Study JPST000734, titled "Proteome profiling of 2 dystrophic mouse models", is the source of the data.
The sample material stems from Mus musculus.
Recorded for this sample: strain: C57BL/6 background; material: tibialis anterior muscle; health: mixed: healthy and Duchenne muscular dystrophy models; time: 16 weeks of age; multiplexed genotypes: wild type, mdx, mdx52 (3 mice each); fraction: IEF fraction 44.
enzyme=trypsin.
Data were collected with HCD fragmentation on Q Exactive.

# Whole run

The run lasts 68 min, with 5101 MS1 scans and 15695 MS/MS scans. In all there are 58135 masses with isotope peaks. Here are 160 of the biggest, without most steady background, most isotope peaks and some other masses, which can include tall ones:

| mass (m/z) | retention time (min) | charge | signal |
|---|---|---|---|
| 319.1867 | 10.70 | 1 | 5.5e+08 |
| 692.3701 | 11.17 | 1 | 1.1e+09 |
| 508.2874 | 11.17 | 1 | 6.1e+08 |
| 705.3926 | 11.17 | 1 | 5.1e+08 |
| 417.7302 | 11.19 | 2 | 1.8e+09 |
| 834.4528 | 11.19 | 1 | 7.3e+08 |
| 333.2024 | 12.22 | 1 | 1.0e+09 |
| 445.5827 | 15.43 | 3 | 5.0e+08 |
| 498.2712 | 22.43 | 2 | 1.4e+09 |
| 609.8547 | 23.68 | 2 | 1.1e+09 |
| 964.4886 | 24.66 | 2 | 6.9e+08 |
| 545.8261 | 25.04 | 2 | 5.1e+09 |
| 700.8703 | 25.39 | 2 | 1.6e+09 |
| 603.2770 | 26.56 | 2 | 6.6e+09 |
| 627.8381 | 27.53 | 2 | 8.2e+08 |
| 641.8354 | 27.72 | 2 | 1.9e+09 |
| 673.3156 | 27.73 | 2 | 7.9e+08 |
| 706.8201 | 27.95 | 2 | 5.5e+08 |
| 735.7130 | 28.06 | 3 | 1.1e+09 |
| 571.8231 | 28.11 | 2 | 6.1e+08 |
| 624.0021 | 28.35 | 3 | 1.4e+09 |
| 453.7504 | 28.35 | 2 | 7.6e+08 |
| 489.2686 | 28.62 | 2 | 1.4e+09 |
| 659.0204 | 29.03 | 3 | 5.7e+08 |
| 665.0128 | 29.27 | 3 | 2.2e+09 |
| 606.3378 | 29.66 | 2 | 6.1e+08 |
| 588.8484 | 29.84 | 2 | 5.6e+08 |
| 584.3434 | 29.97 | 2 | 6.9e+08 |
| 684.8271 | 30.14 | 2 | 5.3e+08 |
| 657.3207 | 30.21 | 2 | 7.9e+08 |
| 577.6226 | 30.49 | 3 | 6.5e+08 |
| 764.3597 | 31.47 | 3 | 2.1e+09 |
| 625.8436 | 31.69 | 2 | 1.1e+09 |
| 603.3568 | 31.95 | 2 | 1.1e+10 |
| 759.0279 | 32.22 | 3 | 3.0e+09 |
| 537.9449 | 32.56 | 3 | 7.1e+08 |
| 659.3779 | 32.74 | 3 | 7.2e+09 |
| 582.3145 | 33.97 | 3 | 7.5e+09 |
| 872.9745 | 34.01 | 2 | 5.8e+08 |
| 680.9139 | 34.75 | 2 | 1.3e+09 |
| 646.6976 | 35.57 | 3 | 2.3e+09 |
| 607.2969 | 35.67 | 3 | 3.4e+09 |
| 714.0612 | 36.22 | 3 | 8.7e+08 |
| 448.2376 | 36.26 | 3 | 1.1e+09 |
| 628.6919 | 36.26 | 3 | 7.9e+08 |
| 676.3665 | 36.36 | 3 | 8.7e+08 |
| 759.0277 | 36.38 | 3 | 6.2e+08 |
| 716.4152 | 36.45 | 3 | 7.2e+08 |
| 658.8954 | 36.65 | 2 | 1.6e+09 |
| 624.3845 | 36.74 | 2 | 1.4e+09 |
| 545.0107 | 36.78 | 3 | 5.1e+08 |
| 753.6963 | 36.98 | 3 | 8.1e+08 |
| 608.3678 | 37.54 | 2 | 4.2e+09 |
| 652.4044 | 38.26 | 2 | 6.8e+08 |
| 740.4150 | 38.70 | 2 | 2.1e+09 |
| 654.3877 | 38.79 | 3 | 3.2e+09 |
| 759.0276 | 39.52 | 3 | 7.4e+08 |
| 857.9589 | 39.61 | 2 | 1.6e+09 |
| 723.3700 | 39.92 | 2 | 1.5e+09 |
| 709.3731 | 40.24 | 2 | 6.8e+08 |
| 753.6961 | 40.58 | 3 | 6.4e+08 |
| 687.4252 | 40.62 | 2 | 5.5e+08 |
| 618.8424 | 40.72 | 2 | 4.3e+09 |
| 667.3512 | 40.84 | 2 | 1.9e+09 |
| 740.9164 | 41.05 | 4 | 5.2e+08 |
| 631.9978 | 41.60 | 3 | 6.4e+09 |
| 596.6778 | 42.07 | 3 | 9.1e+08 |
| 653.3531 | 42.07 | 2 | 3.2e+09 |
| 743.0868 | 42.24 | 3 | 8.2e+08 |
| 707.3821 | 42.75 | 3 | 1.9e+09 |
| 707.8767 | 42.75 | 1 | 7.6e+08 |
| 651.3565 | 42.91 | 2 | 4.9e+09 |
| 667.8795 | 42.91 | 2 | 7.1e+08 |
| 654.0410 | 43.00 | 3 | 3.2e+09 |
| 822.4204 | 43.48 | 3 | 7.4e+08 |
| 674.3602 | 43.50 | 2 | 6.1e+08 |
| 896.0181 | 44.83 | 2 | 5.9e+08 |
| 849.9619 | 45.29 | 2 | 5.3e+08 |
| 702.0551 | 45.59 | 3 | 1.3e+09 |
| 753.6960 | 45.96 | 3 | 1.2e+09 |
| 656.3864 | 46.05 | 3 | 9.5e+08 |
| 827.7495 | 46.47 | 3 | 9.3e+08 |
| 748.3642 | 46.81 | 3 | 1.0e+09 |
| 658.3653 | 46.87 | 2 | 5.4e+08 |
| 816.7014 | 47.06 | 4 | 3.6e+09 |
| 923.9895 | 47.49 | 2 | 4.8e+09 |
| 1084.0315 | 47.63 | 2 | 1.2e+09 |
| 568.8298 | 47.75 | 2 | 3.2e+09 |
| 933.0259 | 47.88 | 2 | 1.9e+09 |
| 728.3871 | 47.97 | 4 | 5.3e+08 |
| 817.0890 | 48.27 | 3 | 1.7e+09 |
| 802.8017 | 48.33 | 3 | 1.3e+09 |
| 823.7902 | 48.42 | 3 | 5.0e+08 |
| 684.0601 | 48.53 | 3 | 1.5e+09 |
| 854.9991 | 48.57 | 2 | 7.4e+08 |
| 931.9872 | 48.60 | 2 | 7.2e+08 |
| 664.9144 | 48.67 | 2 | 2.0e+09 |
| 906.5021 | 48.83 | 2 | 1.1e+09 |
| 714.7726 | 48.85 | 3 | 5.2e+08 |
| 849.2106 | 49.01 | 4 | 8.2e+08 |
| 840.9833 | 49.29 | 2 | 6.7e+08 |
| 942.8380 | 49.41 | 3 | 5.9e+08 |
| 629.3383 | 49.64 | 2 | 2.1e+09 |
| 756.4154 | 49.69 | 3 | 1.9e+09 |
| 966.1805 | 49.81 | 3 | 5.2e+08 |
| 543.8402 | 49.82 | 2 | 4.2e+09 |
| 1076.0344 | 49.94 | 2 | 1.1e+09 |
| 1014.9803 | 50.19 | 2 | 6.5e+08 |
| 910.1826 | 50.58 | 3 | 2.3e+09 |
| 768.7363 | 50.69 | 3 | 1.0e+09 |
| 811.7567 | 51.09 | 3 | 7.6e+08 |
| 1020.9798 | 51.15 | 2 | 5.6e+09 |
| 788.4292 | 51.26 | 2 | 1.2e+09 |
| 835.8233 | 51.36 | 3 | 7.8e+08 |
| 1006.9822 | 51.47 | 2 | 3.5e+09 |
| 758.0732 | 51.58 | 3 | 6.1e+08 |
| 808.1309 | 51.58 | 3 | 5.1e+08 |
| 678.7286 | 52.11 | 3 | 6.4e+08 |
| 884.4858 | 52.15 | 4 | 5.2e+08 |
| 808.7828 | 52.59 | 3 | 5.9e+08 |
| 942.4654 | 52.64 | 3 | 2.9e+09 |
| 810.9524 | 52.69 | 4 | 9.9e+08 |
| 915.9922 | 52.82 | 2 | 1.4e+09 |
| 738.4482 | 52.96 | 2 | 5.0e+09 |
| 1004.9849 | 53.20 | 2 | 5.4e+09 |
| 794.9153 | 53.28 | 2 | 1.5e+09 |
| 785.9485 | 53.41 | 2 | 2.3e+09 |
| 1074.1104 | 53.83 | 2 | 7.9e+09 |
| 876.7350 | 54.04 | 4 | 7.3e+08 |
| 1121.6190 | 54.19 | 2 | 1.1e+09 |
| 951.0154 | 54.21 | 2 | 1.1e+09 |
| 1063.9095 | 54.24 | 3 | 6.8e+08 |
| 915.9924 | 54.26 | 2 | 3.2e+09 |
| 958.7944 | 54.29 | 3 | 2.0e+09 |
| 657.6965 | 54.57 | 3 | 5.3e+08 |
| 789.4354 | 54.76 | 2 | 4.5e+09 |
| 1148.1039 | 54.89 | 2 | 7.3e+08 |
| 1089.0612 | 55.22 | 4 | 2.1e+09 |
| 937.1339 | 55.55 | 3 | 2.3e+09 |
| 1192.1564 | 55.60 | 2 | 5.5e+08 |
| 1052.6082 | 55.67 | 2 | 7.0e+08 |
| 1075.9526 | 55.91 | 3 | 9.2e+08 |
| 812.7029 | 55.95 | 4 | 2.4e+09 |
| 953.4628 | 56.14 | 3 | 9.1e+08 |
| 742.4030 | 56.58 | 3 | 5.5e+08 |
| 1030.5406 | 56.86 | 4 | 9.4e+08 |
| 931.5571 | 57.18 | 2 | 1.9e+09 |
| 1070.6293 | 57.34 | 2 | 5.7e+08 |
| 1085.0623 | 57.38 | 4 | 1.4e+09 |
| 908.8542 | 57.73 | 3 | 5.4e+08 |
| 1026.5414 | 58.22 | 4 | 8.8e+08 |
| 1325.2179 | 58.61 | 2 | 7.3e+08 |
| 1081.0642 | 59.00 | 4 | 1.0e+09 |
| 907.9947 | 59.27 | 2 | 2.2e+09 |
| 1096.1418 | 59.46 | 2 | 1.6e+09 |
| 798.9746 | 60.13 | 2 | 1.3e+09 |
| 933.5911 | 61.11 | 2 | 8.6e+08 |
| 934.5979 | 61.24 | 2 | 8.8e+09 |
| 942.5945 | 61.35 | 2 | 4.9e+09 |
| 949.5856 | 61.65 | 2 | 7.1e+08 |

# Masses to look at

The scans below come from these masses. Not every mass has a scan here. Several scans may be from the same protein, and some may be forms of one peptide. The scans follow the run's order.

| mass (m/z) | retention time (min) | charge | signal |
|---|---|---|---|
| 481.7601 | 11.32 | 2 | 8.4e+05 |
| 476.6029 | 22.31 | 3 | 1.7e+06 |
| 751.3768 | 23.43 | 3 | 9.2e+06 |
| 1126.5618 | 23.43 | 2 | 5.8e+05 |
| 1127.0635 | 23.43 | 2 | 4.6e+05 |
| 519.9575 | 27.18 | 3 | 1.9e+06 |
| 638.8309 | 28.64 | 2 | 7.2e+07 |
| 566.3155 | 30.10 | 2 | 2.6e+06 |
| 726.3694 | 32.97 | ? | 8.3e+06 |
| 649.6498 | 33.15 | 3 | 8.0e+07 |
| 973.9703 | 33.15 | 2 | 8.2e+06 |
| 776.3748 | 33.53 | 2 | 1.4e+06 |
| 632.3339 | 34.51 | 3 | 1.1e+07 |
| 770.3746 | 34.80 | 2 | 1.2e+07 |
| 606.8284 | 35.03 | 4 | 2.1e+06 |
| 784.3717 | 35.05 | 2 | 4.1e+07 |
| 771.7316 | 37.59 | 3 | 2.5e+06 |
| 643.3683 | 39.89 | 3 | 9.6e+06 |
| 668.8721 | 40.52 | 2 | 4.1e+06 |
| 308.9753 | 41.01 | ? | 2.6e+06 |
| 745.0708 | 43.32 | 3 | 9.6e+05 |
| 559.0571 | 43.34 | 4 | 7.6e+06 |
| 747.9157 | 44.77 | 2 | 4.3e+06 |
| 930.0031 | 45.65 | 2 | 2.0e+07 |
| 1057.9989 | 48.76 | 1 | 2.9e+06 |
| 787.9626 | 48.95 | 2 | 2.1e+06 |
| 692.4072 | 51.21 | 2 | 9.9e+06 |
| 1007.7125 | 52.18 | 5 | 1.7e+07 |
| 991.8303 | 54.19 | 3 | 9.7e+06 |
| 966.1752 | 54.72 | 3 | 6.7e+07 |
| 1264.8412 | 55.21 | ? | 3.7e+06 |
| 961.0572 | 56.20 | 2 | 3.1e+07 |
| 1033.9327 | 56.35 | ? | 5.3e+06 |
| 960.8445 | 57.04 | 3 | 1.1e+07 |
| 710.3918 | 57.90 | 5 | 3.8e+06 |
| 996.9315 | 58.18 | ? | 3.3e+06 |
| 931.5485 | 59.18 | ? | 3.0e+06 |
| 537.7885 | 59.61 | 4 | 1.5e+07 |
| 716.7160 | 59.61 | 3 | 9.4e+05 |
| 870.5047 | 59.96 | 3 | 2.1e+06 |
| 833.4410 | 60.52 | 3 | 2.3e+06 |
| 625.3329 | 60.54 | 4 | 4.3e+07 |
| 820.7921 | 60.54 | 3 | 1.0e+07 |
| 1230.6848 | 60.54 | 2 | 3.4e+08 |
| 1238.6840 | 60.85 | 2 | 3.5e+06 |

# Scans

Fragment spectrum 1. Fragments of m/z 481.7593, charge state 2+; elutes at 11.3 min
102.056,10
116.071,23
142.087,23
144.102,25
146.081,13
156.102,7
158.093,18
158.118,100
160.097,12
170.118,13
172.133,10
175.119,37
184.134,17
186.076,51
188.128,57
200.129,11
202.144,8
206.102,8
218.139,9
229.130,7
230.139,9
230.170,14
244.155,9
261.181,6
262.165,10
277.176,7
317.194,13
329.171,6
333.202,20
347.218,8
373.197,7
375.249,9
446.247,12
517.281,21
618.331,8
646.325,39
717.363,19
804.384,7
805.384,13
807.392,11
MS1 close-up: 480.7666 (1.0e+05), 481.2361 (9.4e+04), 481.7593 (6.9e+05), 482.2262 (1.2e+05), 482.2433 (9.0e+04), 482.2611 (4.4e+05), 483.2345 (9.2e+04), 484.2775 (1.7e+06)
Assignment: [+229.1629]-SEAEAAR
Probability: 98%
Ions assigned: 646.325 b4, 175.119 y1, 517.281 b3, 717.363 b5, 158.093 y1-NH3, 230.170 tag ion, 317.194 y3, 446.247 b2, 102.056 imm E, 618.331 a4, 229.130 y2-NH3

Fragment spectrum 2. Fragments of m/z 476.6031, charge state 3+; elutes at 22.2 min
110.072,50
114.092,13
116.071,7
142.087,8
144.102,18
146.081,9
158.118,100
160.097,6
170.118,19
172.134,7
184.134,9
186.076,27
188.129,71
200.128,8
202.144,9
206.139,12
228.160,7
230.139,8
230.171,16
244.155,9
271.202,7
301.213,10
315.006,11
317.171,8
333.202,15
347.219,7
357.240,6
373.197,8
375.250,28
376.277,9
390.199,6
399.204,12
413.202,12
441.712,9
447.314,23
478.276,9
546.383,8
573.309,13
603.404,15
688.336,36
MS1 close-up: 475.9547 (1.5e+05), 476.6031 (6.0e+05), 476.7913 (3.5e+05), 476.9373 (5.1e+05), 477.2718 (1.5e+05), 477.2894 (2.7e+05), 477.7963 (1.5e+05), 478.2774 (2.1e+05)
Assignment: unassigned

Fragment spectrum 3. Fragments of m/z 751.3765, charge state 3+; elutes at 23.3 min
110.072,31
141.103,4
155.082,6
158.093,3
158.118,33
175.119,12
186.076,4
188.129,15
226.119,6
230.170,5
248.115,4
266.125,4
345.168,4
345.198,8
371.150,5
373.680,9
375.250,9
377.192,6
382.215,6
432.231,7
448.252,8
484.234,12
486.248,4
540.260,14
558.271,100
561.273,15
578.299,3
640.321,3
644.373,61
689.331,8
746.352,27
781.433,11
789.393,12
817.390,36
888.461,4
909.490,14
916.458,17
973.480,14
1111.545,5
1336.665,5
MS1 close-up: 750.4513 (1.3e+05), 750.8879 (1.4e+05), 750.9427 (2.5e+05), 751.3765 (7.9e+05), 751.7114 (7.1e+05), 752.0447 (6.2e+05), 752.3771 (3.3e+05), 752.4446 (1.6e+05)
Assignment: [+229.1629]-DSEQGAVGPASDGAHPVTTAR
Probability: 99%
Ions assigned: 644.373 y6, 817.390 b6, 110.072 imm H, 746.352 b5, 916.458 b7, 561.273 b3, 909.490 y9, 973.480 b8, 175.119 y1, 789.393 a6, 781.433 y7, 345.198 b1, 689.331 b4, 448.252 y4, 432.231 b2, 155.082 internal GP, 382.215 y7-H2O^2+, 226.119 internal GPA, 230.170 tag ion, 1336.665 y14, 1111.545 y11, 266.125 internal GAH, 888.461 a7, 158.093 y1-NH3, 640.321 y13^2+

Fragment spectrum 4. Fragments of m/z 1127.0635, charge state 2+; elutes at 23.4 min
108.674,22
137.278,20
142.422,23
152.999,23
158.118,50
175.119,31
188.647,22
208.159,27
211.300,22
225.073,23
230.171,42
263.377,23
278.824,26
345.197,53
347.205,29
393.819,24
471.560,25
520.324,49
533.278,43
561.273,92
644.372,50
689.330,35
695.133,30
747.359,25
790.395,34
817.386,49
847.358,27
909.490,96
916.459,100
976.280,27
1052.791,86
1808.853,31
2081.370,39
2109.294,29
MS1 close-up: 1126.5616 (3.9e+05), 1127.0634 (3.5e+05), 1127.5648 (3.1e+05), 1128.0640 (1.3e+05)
Assignment: [+229.1629]-DSEQGAVGPASDGAHPVTTAR picked at isotope +1
Probability: 90%
Ions assigned: 916.459 b7, 909.490 y9, 561.273 b3, 345.197 b1, 644.372 y6, 817.386 b6, 533.278 a3, 230.171 tag ion, 689.330 b4, 175.119 y1, 347.205 y3

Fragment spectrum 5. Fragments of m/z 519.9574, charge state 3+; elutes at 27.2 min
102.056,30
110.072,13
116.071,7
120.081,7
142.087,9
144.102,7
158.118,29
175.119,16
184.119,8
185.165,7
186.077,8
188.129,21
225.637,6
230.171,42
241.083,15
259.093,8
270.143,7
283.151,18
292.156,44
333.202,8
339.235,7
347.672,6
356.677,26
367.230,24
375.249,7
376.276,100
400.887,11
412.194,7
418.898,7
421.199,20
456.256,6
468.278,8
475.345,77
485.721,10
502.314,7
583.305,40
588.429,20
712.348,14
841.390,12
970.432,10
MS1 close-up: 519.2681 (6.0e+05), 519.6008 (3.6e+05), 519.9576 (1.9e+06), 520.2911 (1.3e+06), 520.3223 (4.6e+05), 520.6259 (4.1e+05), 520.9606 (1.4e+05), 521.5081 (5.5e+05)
Assignment: [+229.1629]-HTDQ[+0.9840]EELVK[+229.1629]
Probability: 99%
Ions assigned: 376.276 y1, 475.345 y2, 292.156 b3^2+, 230.171 tag ion, 583.305 b3, 102.056 imm E, 356.677 b4^2+, 367.230 b1, 588.429 y3, 421.199 b5^2+, 283.151 b3-H2O^2+, 241.083 internal Q[+0.9840]E-H2O, 712.348 b4, 110.072 imm H, 841.390 b5, 970.432 b6, 485.721 b6^2+, 259.093 internal Q[+0.9840]E, 468.278 b2, 184.119 b1^2+, 339.235 a1, 412.194 b5-H2O^2+, 347.672 b4-H2O^2+, 225.637 b2-H2O^2+

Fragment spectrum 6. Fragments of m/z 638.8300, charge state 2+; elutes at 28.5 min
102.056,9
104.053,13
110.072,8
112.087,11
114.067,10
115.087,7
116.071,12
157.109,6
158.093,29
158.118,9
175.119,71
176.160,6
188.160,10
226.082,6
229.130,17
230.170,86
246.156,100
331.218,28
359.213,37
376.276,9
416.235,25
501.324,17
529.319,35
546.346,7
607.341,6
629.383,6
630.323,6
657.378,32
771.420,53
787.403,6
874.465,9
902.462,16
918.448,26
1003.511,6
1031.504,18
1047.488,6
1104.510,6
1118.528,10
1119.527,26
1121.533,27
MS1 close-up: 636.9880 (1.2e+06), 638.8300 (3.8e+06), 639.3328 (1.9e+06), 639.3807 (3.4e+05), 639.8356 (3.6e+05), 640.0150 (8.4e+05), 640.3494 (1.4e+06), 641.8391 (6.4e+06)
Assignment: [+229.1629]-EGLQNMEAR
Probability: 99%
Ions assigned: 246.156 y2, 230.170 tag ion, 175.119 y1, 771.420 b5, 359.213 b1, 529.319 b3, 657.378 b4, 158.093 y1-NH3, 331.218 a1, 918.448 y8, 416.235 b2, 1031.504 b7, 229.130 y2-NH3, 501.324 a3, 902.462 b6, 104.053 imm M, 112.087 imm R-NH3, 102.056 imm E, 874.465 a6, 1003.511 a7, 630.323 p-NH3^2+, 629.383 a4, 157.109 y1-H2O

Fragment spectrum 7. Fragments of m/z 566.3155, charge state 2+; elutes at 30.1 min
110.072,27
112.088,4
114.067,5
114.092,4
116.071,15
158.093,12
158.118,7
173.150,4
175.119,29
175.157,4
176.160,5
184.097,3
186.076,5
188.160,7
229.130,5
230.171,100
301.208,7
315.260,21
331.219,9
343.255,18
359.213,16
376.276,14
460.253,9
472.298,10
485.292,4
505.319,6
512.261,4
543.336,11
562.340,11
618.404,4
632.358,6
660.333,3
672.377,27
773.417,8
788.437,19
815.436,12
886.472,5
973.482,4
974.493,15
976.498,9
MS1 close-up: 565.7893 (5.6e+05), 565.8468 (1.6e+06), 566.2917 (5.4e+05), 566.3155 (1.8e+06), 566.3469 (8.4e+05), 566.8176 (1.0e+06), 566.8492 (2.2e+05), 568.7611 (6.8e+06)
Assignment: [+229.1629]-ELAEE[+14.0157]AAR
Probability: 90%
Ions assigned: 230.171 tag ion, 175.119 y1, 672.377 b4, 359.213 b1, 158.093 y1-NH3, 815.436 b5, 543.336 b3, 472.298 b2, 460.253 y4, 331.219 a1, 773.417 y7, 886.472 b6, 229.130 y2-NH3, 112.088 imm R-NH3, 660.333 y6

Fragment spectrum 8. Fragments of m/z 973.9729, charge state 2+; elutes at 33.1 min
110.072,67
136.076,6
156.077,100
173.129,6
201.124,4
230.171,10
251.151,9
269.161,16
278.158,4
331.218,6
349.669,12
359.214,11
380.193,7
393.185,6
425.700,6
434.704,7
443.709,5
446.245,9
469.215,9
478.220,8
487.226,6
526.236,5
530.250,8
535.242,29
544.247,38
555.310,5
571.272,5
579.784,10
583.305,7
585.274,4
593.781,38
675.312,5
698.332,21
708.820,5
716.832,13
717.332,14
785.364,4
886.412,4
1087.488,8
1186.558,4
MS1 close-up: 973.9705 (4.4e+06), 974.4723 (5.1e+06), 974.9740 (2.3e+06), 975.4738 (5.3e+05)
Assignment: [+229.1629]-ESHDSTSNVYTVELH
Probability: 99%
Ions assigned: 156.077 y1, 110.072 imm H, 544.247 b8^2+, 593.781 b9^2+, 535.242 b8-H2O^2+, 698.332 b4, 269.161 y2, 717.332 b11-H2O^2+ M+1, 716.832 b11-H2O^2+, 359.214 b1, 230.171 tag ion, 251.151 y2-H2O, 446.245 b2, 478.220 b7-H2O^2+, 1087.488 b8, 583.305 b3, 380.193 y3-H2O, 173.129 internal TV-CO, 136.076 imm Y, 331.218 a1, 487.226 b7^2+, 555.310 a3, 675.312 b10^2+, 1186.558 b9, 585.274 b9-NH3^2+, 785.364 b5, 201.124 internal TV, 886.412 b6

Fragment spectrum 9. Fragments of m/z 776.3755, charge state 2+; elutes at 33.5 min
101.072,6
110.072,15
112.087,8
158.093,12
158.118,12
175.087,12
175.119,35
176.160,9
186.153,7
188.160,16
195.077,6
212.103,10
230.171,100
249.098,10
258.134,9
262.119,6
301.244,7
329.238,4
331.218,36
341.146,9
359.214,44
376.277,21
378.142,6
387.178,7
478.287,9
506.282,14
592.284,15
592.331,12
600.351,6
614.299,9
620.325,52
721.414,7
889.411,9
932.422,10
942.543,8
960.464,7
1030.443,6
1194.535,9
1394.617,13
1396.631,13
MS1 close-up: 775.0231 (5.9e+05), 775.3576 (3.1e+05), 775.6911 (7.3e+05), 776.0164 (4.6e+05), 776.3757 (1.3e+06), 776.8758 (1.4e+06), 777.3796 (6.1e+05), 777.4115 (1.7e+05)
Assignment: [+229.1629]-EFNPNEQSW[+15.9949]R
Probability: 65%
Ions assigned: 230.171 tag ion, 620.325 b3, 359.214 b1, 331.218 a1, 175.119 y1, 592.284 y4, 506.282 b2, 592.331 a3, 158.093 y1-NH3, 932.422 y7, 212.103 internal NP, 478.287 a2, 341.146 internal PNE, 112.087 imm R-NH3, 960.464 b6, 101.072 imm Q, 262.119 internal FN

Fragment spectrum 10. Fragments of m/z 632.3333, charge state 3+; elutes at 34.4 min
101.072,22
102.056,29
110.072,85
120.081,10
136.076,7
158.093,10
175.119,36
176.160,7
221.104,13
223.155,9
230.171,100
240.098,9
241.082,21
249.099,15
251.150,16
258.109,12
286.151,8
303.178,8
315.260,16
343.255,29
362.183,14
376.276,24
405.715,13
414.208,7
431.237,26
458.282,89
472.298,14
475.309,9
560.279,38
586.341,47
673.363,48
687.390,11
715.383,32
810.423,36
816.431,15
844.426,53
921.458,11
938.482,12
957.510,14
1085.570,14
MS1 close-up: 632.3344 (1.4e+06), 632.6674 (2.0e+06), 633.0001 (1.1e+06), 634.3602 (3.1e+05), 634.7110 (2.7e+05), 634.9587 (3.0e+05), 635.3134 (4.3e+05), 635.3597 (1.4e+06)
Assignment: [+229.1629]-K[+100.0160]QEELQHLEQQR
Probability: 90%
Ions assigned: 230.171 tag ion, 458.282 b1, 110.072 imm H, 844.426 b4, 673.363 y5, 586.341 b2, 560.279 y4, 175.119 y1, 810.423 y6, 715.383 b3, 102.056 imm E, 431.237 y3, 101.072 imm Q, 251.150 internal HL, 816.431 a4, 1085.570 b6, 957.510 b5, 405.715 y6^2+, 258.109 internal QE, 938.482 y7, 921.458 y7-NH3, 687.390 a3, 158.093 y1-NH3, 240.098 internal QE-H2O, 223.155 internal HL-CO, 286.151 y2-NH3, 303.178 y2, 414.208 y3-NH3

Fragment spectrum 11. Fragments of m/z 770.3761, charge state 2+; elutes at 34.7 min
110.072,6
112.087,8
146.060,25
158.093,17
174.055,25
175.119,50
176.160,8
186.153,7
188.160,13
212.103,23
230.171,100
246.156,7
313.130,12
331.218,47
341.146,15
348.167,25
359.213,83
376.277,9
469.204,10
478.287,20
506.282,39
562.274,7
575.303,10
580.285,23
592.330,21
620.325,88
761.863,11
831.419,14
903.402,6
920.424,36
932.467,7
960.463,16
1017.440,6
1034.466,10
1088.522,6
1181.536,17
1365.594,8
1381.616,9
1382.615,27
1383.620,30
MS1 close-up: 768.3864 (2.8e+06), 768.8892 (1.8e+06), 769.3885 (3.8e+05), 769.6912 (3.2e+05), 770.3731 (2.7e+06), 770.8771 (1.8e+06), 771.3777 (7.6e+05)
Assignment: [+229.1629]-EFNPNEQSW[+3.9949]R
Probability: 90%
Ions assigned: 230.171 tag ion, 620.325 b3, 359.213 b1, 175.119 y1, 331.218 a1, 506.282 b2, 920.424 y7, 348.167 y2-NH3, 212.103 internal NP, 580.285 y4, 592.330 a3, 478.287 a2, 158.093 y1-NH3, 1181.536 y9, 960.463 b6, 341.146 internal PNE, 831.419 b5, 761.863 p-NH3^2+, 1034.466 y8, 469.204 internal PNEQ, 112.087 imm R-NH3, 932.467 a6, 562.274 y4-H2O, 1088.522 b7, 903.402 y7-NH3, 1017.440 y8-NH3

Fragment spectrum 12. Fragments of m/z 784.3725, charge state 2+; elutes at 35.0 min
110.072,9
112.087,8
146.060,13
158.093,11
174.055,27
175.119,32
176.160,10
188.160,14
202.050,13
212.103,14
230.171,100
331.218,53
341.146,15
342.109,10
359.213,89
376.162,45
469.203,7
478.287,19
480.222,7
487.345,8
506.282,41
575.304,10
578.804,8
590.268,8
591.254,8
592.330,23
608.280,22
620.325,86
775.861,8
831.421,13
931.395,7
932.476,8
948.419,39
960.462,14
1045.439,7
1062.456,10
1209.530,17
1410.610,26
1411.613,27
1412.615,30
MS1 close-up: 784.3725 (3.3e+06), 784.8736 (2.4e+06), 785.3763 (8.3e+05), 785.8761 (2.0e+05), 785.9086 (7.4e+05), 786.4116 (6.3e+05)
Against scan 11, the neutral mass is about 27.99 Da heavier. Recurring here: that scan's b1, b2, b3, b5, b6 and y1. Shifted by that mass: scan 11's y4 to 608.280, y7 to 948.419, y8 to 1062.456, y9 to 1209.530.
Assignment: [+229.1629]-EFNPNEQSW[+31.9898]R
Probability: 90%
Ions assigned: 230.171 tag ion, 359.213 b1, 620.325 b3, 331.218 a1, 376.162 y2-NH3, 506.282 b2, 948.419 y7, 175.119 y1, 592.330 a3, 608.280 y4, 478.287 a2, 1209.530 y9, 341.146 internal PNE, 960.462 b6, 212.103 internal NP, 831.421 b5, 158.093 y1-NH3, 1062.456 y8, 775.861 p-NH3^2+, 591.254 y4-NH3, 590.268 y4-H2O, 112.087 imm R-NH3, 931.395 y7-NH3, 480.222 y3, 1045.439 y8-NH3, 469.203 internal PNEQ

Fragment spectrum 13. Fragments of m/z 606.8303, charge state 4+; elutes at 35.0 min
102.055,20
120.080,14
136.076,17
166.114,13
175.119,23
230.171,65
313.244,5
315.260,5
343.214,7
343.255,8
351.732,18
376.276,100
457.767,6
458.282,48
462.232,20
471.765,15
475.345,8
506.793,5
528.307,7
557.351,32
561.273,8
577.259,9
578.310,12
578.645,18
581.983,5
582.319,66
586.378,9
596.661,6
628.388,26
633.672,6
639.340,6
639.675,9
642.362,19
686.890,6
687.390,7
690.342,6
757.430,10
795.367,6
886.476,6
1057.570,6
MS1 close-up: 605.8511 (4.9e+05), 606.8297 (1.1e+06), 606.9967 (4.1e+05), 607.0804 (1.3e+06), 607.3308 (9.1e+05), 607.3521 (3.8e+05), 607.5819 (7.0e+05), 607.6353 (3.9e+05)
Assignment: unidentified

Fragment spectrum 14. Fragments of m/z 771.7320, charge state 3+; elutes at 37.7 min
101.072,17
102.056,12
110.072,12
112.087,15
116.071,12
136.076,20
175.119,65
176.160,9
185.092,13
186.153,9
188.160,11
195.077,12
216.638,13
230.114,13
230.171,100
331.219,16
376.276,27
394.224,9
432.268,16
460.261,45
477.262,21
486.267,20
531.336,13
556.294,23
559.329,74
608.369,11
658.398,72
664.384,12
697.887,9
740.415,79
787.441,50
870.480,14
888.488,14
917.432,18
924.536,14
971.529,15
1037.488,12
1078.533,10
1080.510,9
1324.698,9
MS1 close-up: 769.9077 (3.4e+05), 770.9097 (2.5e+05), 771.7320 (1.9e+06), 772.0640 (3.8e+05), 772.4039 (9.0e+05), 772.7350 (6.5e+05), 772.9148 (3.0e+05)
Assignment: [+229.1629]-TEVVETTQVYTE[+14.0157]EETRR
Probability: 30%
Not ruled out: [+229.1629]-TEVVETTQVYTEE[+14.0157]ETRR (30%); [+229.1629]-TEVVETTQVYTEEE[+14.0157]TRR (30%)
Ions assigned for the first candidate: 230.171 tag ion, 559.329 b3, 658.398 b4, 175.119 y1, 787.441 b5, 460.261 b2, 136.076 imm Y, 917.432 y7-NH3, 101.072 imm Q, 432.268 y3, 331.219 b1, 971.529 b7-H2O, 112.087 imm R-NH3, 888.488 b6, 870.480 b6-H2O, 230.114 internal TQ, 531.336 a3, 216.638 y3^2+, 102.056 imm E

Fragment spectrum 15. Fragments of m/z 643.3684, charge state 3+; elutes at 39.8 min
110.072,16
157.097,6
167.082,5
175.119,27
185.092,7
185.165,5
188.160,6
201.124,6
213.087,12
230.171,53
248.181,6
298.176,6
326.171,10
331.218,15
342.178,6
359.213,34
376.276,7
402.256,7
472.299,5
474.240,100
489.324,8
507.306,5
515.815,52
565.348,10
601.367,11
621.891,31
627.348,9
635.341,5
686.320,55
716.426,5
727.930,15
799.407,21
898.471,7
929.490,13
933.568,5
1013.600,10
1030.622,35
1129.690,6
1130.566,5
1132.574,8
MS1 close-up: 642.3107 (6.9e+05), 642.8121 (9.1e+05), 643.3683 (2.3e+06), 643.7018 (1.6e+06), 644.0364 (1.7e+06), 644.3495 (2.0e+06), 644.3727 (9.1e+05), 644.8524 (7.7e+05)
Assignment: [+229.1629]-EDPN[+0.9840]LVPSISNK[+229.1629]R
Probability: 98%
Ions assigned: 474.240 b2, 686.320 b4, 230.171 tag ion, 515.815 y7^2+, 1030.622 y7, 359.213 b1, 621.891 y9^2+, 175.119 y1, 799.407 b5, 727.930 y11^2+, 331.218 a1, 213.087 internal DP, 565.348 y8^2+, 326.171 internal PN[+0.9840]L, 1013.600 y7-NH3, 185.092 internal PS, 898.471 b6, 157.097 internal PS-CO, 298.176 internal PSI, 201.124 internal SI, 1129.690 y8, 933.568 y6, 167.082 internal PS-H2O, 716.426 y4-NH3, 507.306 y7-NH3^2+

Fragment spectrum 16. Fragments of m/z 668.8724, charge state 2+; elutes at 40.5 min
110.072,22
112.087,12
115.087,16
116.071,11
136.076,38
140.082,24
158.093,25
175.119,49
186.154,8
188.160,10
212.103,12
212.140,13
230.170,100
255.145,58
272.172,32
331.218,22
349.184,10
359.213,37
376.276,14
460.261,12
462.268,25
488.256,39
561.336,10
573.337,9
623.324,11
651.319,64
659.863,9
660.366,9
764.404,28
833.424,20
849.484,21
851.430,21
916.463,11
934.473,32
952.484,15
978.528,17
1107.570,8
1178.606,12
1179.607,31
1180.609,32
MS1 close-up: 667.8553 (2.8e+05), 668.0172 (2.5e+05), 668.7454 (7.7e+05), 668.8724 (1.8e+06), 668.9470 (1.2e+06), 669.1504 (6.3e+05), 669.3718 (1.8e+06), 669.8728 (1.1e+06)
Assignment: [+229.1629]-EEYISTLPR
Probability: 99%
Ions assigned: 230.170 tag ion, 651.319 b3, 255.145 y2-NH3, 175.119 y1, 488.256 b2, 136.076 imm Y, 359.213 b1, 934.473 b6-H2O, 272.172 y2, 764.404 b4, 158.093 y1-NH3, 331.218 a1, 851.430 b5, 849.484 y7, 833.424 b5-H2O, 978.528 y8, 952.484 b6, 460.261 a2, 112.087 imm R-NH3, 623.324 a3, 573.337 y5, 660.366 p-H2O^2+ M+1, 659.863 p-H2O^2+

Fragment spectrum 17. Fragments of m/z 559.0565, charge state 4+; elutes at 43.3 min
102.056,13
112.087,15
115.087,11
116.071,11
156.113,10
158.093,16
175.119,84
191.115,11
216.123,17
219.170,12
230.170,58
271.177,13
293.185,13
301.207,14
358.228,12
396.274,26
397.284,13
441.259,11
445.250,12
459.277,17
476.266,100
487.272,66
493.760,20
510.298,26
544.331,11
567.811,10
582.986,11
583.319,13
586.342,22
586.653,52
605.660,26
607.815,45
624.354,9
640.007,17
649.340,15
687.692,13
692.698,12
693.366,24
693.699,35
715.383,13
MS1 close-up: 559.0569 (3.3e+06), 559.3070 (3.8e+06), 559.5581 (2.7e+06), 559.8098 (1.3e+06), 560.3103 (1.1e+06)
Assignment: [+229.1629]-AGEVERDLDK[+229.1629]ADGMIR
Probability: 99%
Ions assigned: 476.266 y4, 175.119 y1, 487.272 b3, 230.170 tag ion, 586.653 b12^3+, 607.815 b9^2+, 605.660 b13^3+, 510.298 y7^2+, 586.342 b4, 493.760 b7^2+, 459.277 a3, 158.093 y1-NH3, 649.340 b14^3+, 112.087 imm R-NH3, 301.207 b1, 102.056 imm E, 715.383 b5, 271.177 y2-NH3, 583.319 y13^3+ M+1, 358.228 b2, 544.331 internal DK[+229.1629]A, 582.986 y13^3+, 567.811 y8^2+, 624.354 y9^2+

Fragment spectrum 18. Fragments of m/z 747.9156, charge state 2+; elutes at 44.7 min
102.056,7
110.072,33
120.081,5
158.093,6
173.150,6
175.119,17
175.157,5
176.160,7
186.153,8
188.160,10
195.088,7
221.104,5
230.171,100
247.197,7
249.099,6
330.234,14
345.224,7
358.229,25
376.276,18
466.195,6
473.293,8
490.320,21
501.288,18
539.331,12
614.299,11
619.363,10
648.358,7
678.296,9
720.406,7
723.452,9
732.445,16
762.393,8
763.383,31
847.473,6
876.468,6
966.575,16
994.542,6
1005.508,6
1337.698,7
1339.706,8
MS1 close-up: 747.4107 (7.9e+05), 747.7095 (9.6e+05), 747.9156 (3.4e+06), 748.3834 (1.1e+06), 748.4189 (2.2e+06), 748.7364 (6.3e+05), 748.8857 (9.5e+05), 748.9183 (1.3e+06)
Assignment: [+229.1629]-QE[+14.0157]FDLENK[+229.1629]
Probability: 90%
Ions assigned: 230.171 tag ion, 763.383 b4, 358.229 b1, 490.320 y2, 501.288 b2, 376.276 y1, 732.445 y4, 330.234 a1, 619.363 y3, 473.293 a2, 648.358 b3, 102.056 imm E, 876.468 b5, 847.473 y5, 994.542 y6, 1005.508 b6, 120.081 imm F

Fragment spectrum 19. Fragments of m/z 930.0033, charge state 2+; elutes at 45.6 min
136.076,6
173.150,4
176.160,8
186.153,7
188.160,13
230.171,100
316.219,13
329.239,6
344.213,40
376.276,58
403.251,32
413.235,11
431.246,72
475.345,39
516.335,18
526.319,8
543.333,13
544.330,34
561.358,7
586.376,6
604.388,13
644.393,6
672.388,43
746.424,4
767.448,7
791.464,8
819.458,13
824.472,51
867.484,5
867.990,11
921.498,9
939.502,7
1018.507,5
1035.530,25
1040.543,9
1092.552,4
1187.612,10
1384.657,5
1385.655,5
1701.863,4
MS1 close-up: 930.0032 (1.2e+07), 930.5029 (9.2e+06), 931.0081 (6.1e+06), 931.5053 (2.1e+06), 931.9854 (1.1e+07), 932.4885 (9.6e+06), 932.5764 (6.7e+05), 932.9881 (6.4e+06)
Assignment: [+229.1629]-NSIQFTDGYEVK[+229.1629]
Probability: 99%
Ions assigned: 230.171 tag ion, 431.246 b2, 376.276 y1, 824.472 y5, 672.388 b4, 344.213 b1, 475.345 y2, 544.330 b3, 403.251 a2, 1035.530 b7, 516.335 a3, 316.219 a1, 604.388 y3, 819.458 b5, 413.235 b2-H2O, 1187.612 y8, 1040.543 y7, 526.319 b3-H2O, 791.464 a5, 939.502 y6, 767.448 y4, 136.076 imm Y, 644.393 a4, 586.376 y3-H2O, 1018.507 b7-NH3, 1385.655 b10 M+1, 1384.657 b10, 1092.552 b8

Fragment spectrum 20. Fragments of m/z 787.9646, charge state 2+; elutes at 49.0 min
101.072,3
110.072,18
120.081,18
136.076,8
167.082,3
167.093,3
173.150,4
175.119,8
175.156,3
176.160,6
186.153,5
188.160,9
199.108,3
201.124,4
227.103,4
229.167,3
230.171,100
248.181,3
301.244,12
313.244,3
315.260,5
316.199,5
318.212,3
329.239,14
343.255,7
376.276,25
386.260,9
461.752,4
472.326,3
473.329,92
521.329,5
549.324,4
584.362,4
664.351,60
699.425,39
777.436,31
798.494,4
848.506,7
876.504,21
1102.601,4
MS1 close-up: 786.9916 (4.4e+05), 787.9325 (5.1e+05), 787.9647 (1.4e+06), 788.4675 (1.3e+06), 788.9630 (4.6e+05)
Assignment: [+229.1629]-VGYDLVPEPK[+229.1629]
Probability: 99%
Ions assigned: 230.171 tag ion, 473.329 y2, 664.351 b4, 699.425 y4, 777.436 b5, 376.276 y1, 876.504 b6, 329.239 b1, 301.244 a1, 386.260 b2, 136.076 imm Y, 848.506 a6, 521.329 a3, 227.103 internal PE, 549.324 b3, 798.494 y5, 1102.601 b8, 584.362 y3-H2O, 199.108 internal PE-CO

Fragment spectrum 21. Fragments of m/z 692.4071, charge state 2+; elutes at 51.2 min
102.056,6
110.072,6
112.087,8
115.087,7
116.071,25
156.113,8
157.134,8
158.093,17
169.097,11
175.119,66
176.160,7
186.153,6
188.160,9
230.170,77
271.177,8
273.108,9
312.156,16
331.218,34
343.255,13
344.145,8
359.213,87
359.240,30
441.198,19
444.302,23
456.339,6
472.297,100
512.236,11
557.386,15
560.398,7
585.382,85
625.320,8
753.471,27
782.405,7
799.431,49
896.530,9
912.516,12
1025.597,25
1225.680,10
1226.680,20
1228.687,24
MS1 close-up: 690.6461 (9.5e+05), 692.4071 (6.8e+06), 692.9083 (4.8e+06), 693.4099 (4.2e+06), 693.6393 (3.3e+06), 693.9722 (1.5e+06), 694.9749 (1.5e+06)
Assignment: [+229.1629]-ELIPAE[+14.0157]EALR
Probability: 85%
Ions assigned: 472.297 b2, 359.213 b1, 585.382 b3, 230.170 tag ion, 175.119 y1, 799.431 y7, 331.218 a1, 359.240 y3, 753.471 b5, 1025.597 y9, 444.302 a2, 441.198 internal PAE[+14.0157]E, 158.093 y1-NH3, 312.156 internal PAE[+14.0157], 557.386 a3, 912.516 y8, 512.236 internal PAE[+14.0157]EA, 169.097 internal PA, 896.530 b6, 273.108 internal E[+14.0157]E, 344.145 internal AE[+14.0157]E, 625.320 internal PAE[+14.0157]EAL, 271.177 y2-NH3, 112.087 imm R-NH3, 782.405 y7-NH3, 102.056 imm E

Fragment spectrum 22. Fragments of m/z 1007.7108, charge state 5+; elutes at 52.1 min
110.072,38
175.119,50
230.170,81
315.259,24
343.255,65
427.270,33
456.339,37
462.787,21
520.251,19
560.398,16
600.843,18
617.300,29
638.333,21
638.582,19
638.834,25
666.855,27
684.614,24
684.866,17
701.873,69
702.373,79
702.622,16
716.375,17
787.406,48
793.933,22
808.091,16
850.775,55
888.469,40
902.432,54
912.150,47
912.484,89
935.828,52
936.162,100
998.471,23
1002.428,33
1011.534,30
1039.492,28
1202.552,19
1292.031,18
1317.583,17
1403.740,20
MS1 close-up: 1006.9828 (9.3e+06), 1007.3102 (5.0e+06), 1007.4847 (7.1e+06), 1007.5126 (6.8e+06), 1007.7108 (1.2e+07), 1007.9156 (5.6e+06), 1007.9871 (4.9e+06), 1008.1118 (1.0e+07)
Assignment: [+229.1629]-K[+229.1629]HEAFESDLAAHQDRVEQIAAIAQELNELDYHDAVNVNDR picked at isotope +2
Probability: 40%
Not ruled out: [+229.1629]-K[+229.1629]HEAFESDLAAHQ[+0.9840]DRVEQIAAIAQELNELDYHDAVNVNDR picked at isotope +1 (15%); [+229.1629]-K[+229.1629]HEAFESDLAAHQDRVEQ[+0.9840]IAAIAQELNELDYHDAVNVNDR picked at isotope +1 (15%); [+229.1629]-K[+229.1629]HEAFESDLAAHQDRVEQIAAIAQELN[+0.9840]ELDYHDAVNVNDR picked at isotope +1 (15%)
Ions assigned for the first candidate: 936.162 b21^3+ M+1, 912.484 b20^3+ M+1, 230.170 tag ion, 702.373 b8^2+ M+1, 701.873 b8^2+, 850.775 b18^3+, 902.432 y8, 935.828 b21^3+, 175.119 y1, 787.406 y7, 912.150 b20^3+, 888.469 b19^3+, 110.072 imm H, 427.270 b3^2+, 617.300 y5, 1039.492 y9, 793.933 b10^2+, 462.787 b4^2+, 1202.552 y10, 520.251 y9^2+, 600.843 b6^2+, 1317.583 y11, 716.375 y6, 808.091 b17^3+

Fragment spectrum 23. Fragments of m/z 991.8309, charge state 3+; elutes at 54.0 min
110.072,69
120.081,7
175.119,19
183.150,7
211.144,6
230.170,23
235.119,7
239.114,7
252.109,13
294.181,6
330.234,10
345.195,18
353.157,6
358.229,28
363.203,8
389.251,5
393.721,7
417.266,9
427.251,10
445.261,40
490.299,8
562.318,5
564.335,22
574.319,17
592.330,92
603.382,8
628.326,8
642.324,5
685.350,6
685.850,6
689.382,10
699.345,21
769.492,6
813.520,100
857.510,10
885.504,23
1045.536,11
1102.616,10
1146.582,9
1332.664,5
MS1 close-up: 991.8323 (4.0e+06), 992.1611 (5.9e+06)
Assignment: [+229.1629]-QSFPPVC[+57.0215]THNMLDDSSDPILTTIR
Probability: 99%
Ions assigned: 813.520 y7, 592.330 b3, 110.072 imm H, 445.261 b2, 358.229 b1, 230.170 tag ion, 885.504 b6, 564.335 a3, 699.345 b10^2+, 175.119 y1, 574.319 b3-H2O, 252.109 internal HN, 1045.536 b7, 330.234 a1, 689.382 b4, 427.251 b2-H2O, 1102.616 y10, 857.510 a6, 1146.582 b8, 417.266 a2, 490.299 y4, 603.382 y5, 183.150 internal PI-CO, 239.114 internal TH, 120.081 imm F, 294.181 internal PPV, 211.144 internal PI, 353.157 internal THN, 1332.664 y12, 642.324 b9^2+, 389.251 y3

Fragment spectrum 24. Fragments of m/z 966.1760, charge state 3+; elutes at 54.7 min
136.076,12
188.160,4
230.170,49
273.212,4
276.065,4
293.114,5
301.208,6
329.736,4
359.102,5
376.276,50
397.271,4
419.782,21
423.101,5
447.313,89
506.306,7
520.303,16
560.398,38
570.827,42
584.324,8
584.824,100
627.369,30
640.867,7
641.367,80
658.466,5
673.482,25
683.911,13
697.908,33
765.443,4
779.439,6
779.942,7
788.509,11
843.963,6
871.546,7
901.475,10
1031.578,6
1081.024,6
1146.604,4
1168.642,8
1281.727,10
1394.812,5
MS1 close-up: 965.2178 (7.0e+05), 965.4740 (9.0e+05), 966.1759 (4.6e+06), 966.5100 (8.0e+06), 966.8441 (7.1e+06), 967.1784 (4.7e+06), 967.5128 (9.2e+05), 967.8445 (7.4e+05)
Assignment: [+229.1629]-AK[+229.1629]YW[+31.9898]ELIYEDC[+57.0215]M[+15.9949]DLIAK[+229.1629]
Probability: 90%
Ions assigned: 584.824 b5^2+, 447.313 y2, 641.367 b6^2+, 376.276 y1, 230.170 tag ion, 560.398 y3, 697.908 b7^2+, 673.482 y4, 520.303 b4^2+, 136.076 imm Y, 788.509 y5, 901.475 b10^2+, 1281.727 b6, 1168.642 b5, 871.546 y6-CH4SO, 779.942 b8^2+ M+1, 1031.578 y7-CH4SO, 779.439 b8^2+, 301.208 b1, 843.963 b9^2+, 1394.812 b7, 293.114 internal YE, 423.101 internal DC[+57.0215]M[+15.9949], 658.466 b2, 273.212 a1, 329.736 b2^2+, 276.065 internal DC[+57.0215], 1146.604 y8-CH4SO

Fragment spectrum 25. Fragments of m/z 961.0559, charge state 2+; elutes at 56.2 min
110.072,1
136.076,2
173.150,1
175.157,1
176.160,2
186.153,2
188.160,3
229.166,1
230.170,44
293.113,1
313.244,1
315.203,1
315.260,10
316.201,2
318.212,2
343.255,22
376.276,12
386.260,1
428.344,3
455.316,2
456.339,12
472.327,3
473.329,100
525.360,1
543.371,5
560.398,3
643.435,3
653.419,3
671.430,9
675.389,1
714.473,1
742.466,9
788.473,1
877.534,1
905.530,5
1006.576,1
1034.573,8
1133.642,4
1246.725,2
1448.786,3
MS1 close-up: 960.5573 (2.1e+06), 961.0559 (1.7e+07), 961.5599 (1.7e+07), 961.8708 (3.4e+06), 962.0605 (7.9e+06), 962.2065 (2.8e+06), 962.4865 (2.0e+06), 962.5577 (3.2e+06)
Assignment: [+229.1629]-LISQAYEVLSDPK[+229.1629]
Probability: 99%
Ions assigned: 473.329 y2, 230.170 tag ion, 343.255 b1, 376.276 y1, 456.339 b2, 315.260 a1, 742.466 b5, 671.430 b4, 1034.573 b7, 543.371 b3, 905.530 b6, 1133.642 b8, 1448.786 b11, 653.419 b4-H2O, 428.344 a2, 643.435 a4, 1246.725 b9, 136.076 imm Y, 455.316 y2-H2O, 877.534 a6, 525.360 b3-H2O, 675.389 y4, 714.473 a5, 788.473 y5, 293.113 internal YE, 1006.576 a7

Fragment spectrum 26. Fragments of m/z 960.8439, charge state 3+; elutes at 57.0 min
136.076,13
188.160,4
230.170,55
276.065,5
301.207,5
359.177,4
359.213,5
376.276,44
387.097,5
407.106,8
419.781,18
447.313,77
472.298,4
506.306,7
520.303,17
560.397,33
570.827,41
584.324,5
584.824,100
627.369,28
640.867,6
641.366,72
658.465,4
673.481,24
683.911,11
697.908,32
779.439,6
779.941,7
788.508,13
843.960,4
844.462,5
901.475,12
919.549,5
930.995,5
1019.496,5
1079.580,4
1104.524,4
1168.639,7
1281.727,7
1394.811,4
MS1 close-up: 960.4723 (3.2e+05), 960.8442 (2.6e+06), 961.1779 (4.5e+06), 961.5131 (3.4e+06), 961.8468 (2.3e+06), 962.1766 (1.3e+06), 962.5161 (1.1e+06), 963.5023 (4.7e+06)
Compared with scan 24, this peptide measures about 16.00 Da lighter. Recurring here: scan 24's b8^2+, b9^2+, b10^2+, y1, y2, y3, y4 and y5.
Assignment: [+229.1629]-AK[+229.1629]YW[+31.9898]ELIYEDC[+57.0215]MDLIAK[+229.1629]
Probability: 90%
Ions assigned: 584.824 b5^2+, 447.313 y2, 641.366 b6^2+, 230.170 tag ion, 376.276 y1, 560.397 y3, 697.908 b7^2+, 673.481 y4, 520.303 b4^2+, 136.076 imm Y, 788.508 y5, 901.475 b10^2+, 407.106 internal DC[+57.0215]M, 1168.639 b5, 1281.727 b6, 779.941 b8^2+ M+1, 779.439 b8^2+, 276.065 internal DC[+57.0215], 301.207 b1, 844.462 b9^2+ M+1, 919.549 y6, 1104.524 b13^2+, 1394.811 b7, 843.960 b9^2+, 1079.580 y7, 658.465 b2

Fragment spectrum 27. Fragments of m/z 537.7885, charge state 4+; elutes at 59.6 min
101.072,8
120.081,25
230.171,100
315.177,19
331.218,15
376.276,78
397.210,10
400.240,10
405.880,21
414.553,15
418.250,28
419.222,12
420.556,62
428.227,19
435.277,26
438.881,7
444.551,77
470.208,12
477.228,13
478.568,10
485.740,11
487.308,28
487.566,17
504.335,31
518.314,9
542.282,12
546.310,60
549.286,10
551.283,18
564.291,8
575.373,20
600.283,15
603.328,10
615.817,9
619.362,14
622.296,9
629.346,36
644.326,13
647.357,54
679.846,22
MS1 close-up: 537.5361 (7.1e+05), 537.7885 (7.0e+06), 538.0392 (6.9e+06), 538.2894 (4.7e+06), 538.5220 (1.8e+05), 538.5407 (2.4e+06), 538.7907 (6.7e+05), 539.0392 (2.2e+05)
Assignment: [+229.1629]-TSQTVATFLDELAQK[+229.1629] and a calcium ion in place of two protons (+37.947 Da), position not fixed by the fragments
Probability: 90%
Ions assigned: 230.171 tag ion, 376.276 y1, 546.310 b3, 647.357 b4, 629.346 b4-H2O, 504.335 y2, 487.308 y2-NH3, 418.250 b2, 120.081 imm F, 575.373 y3, 428.227 y5^2+, 331.218 b1, 619.362 a4, 477.228 y6-NH3^2+, 419.222 y5-H2O^2+, 542.282 y7^2+, 485.740 y6^2+, 400.240 b2-H2O, 615.817 y8^2+, 518.314 a3, 101.072 imm Q

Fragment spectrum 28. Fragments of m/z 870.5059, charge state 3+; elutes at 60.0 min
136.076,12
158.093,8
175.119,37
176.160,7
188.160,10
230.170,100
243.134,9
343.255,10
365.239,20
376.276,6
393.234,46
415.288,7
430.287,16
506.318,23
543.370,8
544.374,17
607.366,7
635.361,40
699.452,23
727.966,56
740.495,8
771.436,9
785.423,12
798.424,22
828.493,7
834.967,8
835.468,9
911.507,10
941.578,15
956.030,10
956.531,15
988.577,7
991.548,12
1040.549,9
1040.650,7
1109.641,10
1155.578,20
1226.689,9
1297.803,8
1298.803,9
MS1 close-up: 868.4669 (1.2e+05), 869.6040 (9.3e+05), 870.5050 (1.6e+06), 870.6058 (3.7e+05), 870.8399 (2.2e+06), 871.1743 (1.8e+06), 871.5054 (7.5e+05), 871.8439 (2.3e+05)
Assignment: [+229.1629]-YLEYLEDGK[+229.1629]VLEALQVLR
Probability: 99%
Ions assigned: 230.170 tag ion, 727.966 y11^2+, 393.234 b1, 635.361 b3, 175.119 y1, 699.452 y6, 506.318 b2, 798.424 b4, 365.239 a1, 1155.578 b7, 956.531 b12^2+ M+1, 941.578 y8, 991.548 b13^2+, 136.076 imm Y, 956.030 b12^2+, 911.507 b5, 243.134 internal LE, 835.468 b10^2+ M+1, 1040.549 b6, 158.093 y1-NH3, 834.967 b10^2+, 415.288 internal GK[+229.1629], 1040.650 y9, 607.366 a3, 828.493 y7

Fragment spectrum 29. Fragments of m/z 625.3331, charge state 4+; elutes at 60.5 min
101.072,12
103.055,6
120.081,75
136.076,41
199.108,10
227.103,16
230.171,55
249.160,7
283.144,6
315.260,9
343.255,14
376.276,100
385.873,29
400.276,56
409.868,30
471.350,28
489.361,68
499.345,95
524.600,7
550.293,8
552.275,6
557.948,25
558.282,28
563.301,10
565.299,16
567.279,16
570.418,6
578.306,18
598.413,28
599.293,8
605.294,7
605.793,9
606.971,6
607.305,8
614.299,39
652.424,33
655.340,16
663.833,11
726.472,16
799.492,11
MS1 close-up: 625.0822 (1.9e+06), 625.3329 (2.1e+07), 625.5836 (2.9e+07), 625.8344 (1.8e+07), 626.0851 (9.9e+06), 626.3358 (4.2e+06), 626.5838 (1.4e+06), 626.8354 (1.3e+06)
Assignment: not identified

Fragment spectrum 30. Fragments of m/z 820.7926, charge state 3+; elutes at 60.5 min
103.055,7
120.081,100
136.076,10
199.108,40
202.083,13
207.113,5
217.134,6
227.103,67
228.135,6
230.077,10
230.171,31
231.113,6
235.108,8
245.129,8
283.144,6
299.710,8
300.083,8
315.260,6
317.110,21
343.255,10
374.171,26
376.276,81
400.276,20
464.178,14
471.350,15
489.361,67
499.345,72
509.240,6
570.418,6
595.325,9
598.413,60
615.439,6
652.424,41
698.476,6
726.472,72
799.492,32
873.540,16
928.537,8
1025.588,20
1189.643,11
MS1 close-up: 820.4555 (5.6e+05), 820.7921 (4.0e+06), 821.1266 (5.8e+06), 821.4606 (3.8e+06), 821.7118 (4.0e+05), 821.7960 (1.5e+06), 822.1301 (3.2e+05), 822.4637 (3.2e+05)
Assignment: [+229.1629]-IGVVQFSNDVFPEFYLK[+229.1629]
Probability: 99%
Ions assigned: 120.081 imm F, 376.276 y1, 499.345 b3, 726.472 b5, 227.103 internal PE, 489.361 y2, 598.413 b4, 652.424 y3, 199.108 internal PE-CO, 799.492 y4, 230.171 tag ion, 374.171 internal FPE, 317.110 internal SND, 1025.588 y6, 400.276 b2, 873.540 b6, 471.350 a3, 464.178 internal FSND, 202.083 internal SN, 1189.643 b9, 343.255 b1, 230.077 internal ND, 136.076 imm Y, 235.108 internal FS, 245.129 internal FP, 928.537 y5, 570.418 a4, 698.476 a5, 228.135 internal VQ, 217.134 internal FP-CO, 315.260 a1, 207.113 internal FS-CO

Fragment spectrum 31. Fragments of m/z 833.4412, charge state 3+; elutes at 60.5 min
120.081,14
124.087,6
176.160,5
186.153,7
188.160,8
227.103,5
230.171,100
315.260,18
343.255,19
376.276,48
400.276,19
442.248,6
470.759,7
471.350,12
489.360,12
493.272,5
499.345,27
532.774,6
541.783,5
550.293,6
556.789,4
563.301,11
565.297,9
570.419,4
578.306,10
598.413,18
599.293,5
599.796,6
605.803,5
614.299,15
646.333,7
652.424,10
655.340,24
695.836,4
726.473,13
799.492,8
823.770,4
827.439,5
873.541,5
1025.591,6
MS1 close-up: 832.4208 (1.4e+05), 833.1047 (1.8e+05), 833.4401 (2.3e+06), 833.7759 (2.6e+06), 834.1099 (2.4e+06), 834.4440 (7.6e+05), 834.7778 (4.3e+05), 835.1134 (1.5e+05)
Against scan 30, the neutral mass is about 37.95 Da heavier. The peaks in common include scan 30's b3, b4, b5, b6, y1, y2, y3 and y4.
Assignment: [+229.1629]-IGVVQFSNDVFPEFYLK[+229.1629] plus a calcium ion in place of two protons (+37.947 Da), site not determined
Probability: 90%
Ions assigned: 230.171 tag ion, 376.276 y1, 499.345 b3, 655.340 y8^2+, 343.255 b1, 400.276 b2, 315.260 a1, 598.413 b4, 120.081 imm F, 726.473 b5, 489.360 y2, 471.350 a3, 652.424 y3, 799.492 y4, 646.333 y8-H2O^2+, 827.439 p-H2O^3+, 605.803 y7^2+, 873.541 b6, 570.419 a4

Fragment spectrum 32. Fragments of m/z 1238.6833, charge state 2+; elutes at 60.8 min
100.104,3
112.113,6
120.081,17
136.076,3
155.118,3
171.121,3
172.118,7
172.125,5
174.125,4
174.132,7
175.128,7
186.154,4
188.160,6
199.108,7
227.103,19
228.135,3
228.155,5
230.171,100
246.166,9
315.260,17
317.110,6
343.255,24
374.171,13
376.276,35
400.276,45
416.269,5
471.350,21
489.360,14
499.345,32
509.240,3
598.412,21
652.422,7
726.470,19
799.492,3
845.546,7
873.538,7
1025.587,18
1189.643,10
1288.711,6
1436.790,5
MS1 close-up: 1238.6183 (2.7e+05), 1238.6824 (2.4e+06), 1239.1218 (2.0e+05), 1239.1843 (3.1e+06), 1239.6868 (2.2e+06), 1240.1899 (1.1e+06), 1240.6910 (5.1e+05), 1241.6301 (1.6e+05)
Assignment: no confident match

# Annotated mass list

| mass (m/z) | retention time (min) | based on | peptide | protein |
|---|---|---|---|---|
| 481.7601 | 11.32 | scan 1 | [+229.1629]-SEAEAAR | Plec |
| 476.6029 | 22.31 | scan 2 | unknown | - |
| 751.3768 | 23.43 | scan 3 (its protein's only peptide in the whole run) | [+229.1629]-DSEQGAVGPASDGAHPVTTAR | Tnxb (rests on one peptide) |
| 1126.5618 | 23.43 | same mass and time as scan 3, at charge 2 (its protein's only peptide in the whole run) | [+229.1629]-DSEQGAVGPASDGAHPVTTAR | Tnxb (rests on one peptide) |
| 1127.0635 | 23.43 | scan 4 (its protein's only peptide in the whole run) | [+229.1629]-DSEQGAVGPASDGAHPVTTAR picked at isotope +1 | Tnxb (rests on one peptide) |
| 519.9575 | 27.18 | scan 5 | [+229.1629]-HTDQ[+0.9840]EELVK[+229.1629] | Col6a3 |
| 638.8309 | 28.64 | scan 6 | [+229.1629]-EGLQNMEAR | Stip1 |
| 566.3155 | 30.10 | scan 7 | [+229.1629]-ELAEE[+14.0157]AAR | Plec |
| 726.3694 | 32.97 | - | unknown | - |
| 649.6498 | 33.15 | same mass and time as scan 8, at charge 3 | [+229.1629]-ESHDSTSNVYTVELH | Mybpc2 |
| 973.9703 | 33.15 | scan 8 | [+229.1629]-ESHDSTSNVYTVELH | Mybpc2 |
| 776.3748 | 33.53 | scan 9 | [+229.1629]-EFNPNEQSW[+15.9949]R (uncertain) | Dnaja4, if the peptide is right |
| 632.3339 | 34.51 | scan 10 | [+229.1629]-K[+100.0160]QEELQHLEQQR | Plec |
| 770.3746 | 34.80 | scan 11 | [+229.1629]-EFNPNEQSW[+3.9949]R | Dnaja4 |
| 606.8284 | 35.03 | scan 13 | unknown | - |
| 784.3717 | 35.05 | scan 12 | [+229.1629]-EFNPNEQSW[+31.9898]R | Dnaja4 |
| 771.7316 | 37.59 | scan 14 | [+229.1629]-TEVVETTQVYTE[+14.0157]EETRR (site uncertain) | Plec |
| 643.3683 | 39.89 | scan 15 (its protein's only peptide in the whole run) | [+229.1629]-EDPN[+0.9840]LVPSISNK[+229.1629]R | Cox5b (rests on one peptide) |
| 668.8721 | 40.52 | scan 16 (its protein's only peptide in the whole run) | [+229.1629]-EEYISTLPR | Arhgap5 (rests on one peptide) |
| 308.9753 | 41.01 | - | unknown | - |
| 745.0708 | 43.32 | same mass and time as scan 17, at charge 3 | [+229.1629]-AGEVERDLDK[+229.1629]ADGMIR | Plec |
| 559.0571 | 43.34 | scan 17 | [+229.1629]-AGEVERDLDK[+229.1629]ADGMIR | Plec |
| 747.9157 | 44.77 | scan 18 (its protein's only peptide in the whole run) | [+229.1629]-QE[+14.0157]FDLENK[+229.1629] | Pgm5 (rests on one peptide) |
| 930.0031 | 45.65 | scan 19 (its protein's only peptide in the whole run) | [+229.1629]-NSIQFTDGYEVK[+229.1629] | Rps6ka3 (rests on one peptide) |
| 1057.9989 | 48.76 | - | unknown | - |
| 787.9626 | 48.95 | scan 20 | [+229.1629]-VGYDLVPEPK[+229.1629] | Cox5a |
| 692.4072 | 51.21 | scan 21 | [+229.1629]-ELIPAE[+14.0157]EALR | Plec |
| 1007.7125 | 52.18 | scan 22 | [+229.1629]-K[+229.1629]HEAFESDLAAHQDRVEQIAAIAQELNELDYHDAVNVNDR picked at isotope +2 (uncertain) | Actn2 |
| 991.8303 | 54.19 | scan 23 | [+229.1629]-QSFPPVC[+57.0215]THNMLDDSSDPILTTIR | Gys1 |
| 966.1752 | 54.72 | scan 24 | [+229.1629]-AK[+229.1629]YW[+31.9898]ELIYEDC[+57.0215]M[+15.9949]DLIAK[+229.1629] | Cs |
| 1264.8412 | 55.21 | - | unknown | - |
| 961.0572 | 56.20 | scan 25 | [+229.1629]-LISQAYEVLSDPK[+229.1629] | Dnaja4 |
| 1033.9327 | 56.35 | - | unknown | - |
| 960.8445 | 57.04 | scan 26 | [+229.1629]-AK[+229.1629]YW[+31.9898]ELIYEDC[+57.0215]MDLIAK[+229.1629] | Cs |
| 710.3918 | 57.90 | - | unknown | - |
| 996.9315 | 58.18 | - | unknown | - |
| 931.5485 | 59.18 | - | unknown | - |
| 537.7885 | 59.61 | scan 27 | [+229.1629]-TSQTVATFLDELAQK[+229.1629] + a calcium ion in place of two protons (+37.947 Da) (site open) | Thop1 |
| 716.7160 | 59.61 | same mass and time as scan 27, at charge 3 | [+229.1629]-TSQTVATFLDELAQK[+229.1629] + a calcium ion in place of two protons (+37.947 Da) (site open) | Thop1 |
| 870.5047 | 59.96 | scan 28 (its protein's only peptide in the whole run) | [+229.1629]-YLEYLEDGK[+229.1629]VLEALQVLR | Wdr26 (rests on one peptide) |
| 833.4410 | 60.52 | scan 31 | [+229.1629]-IGVVQFSNDVFPEFYLK[+229.1629] plus a calcium ion in place of two protons (+37.947 Da), site not determined | Col6a3 |
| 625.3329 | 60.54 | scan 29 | unknown | - |
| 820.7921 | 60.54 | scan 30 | [+229.1629]-IGVVQFSNDVFPEFYLK[+229.1629] | Col6a3 |
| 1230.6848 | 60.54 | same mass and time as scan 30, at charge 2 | [+229.1629]-IGVVQFSNDVFPEFYLK[+229.1629] | Col6a3 |
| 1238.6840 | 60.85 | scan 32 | unknown | - |

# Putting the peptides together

- Scans 1, 7, 10, 14, 17 and 21: 6 peptides of Plectin (Plec, Q9QXS1). These scans cover residues 583-598, 1943-1950, 2226-2232, 2714-2725, 3693-3709 and 3933-3942 of its 4691 residues.
- Scans 5, 30 and 31: 2 peptides of Collagen alpha-3(VI) chain (Col6a3, E9PWQ3). These scans cover residues 1369-1377 and 1472-1488 of its 3284 residues.
- Scans 11, 12 and 25: 2 peptides of DnaJ homolog subfamily A member 4 (Dnaja4, Q9JMC3). These scans cover residues 47-59 and 366-375 of its 397 residues. Scan 9 may belong here too.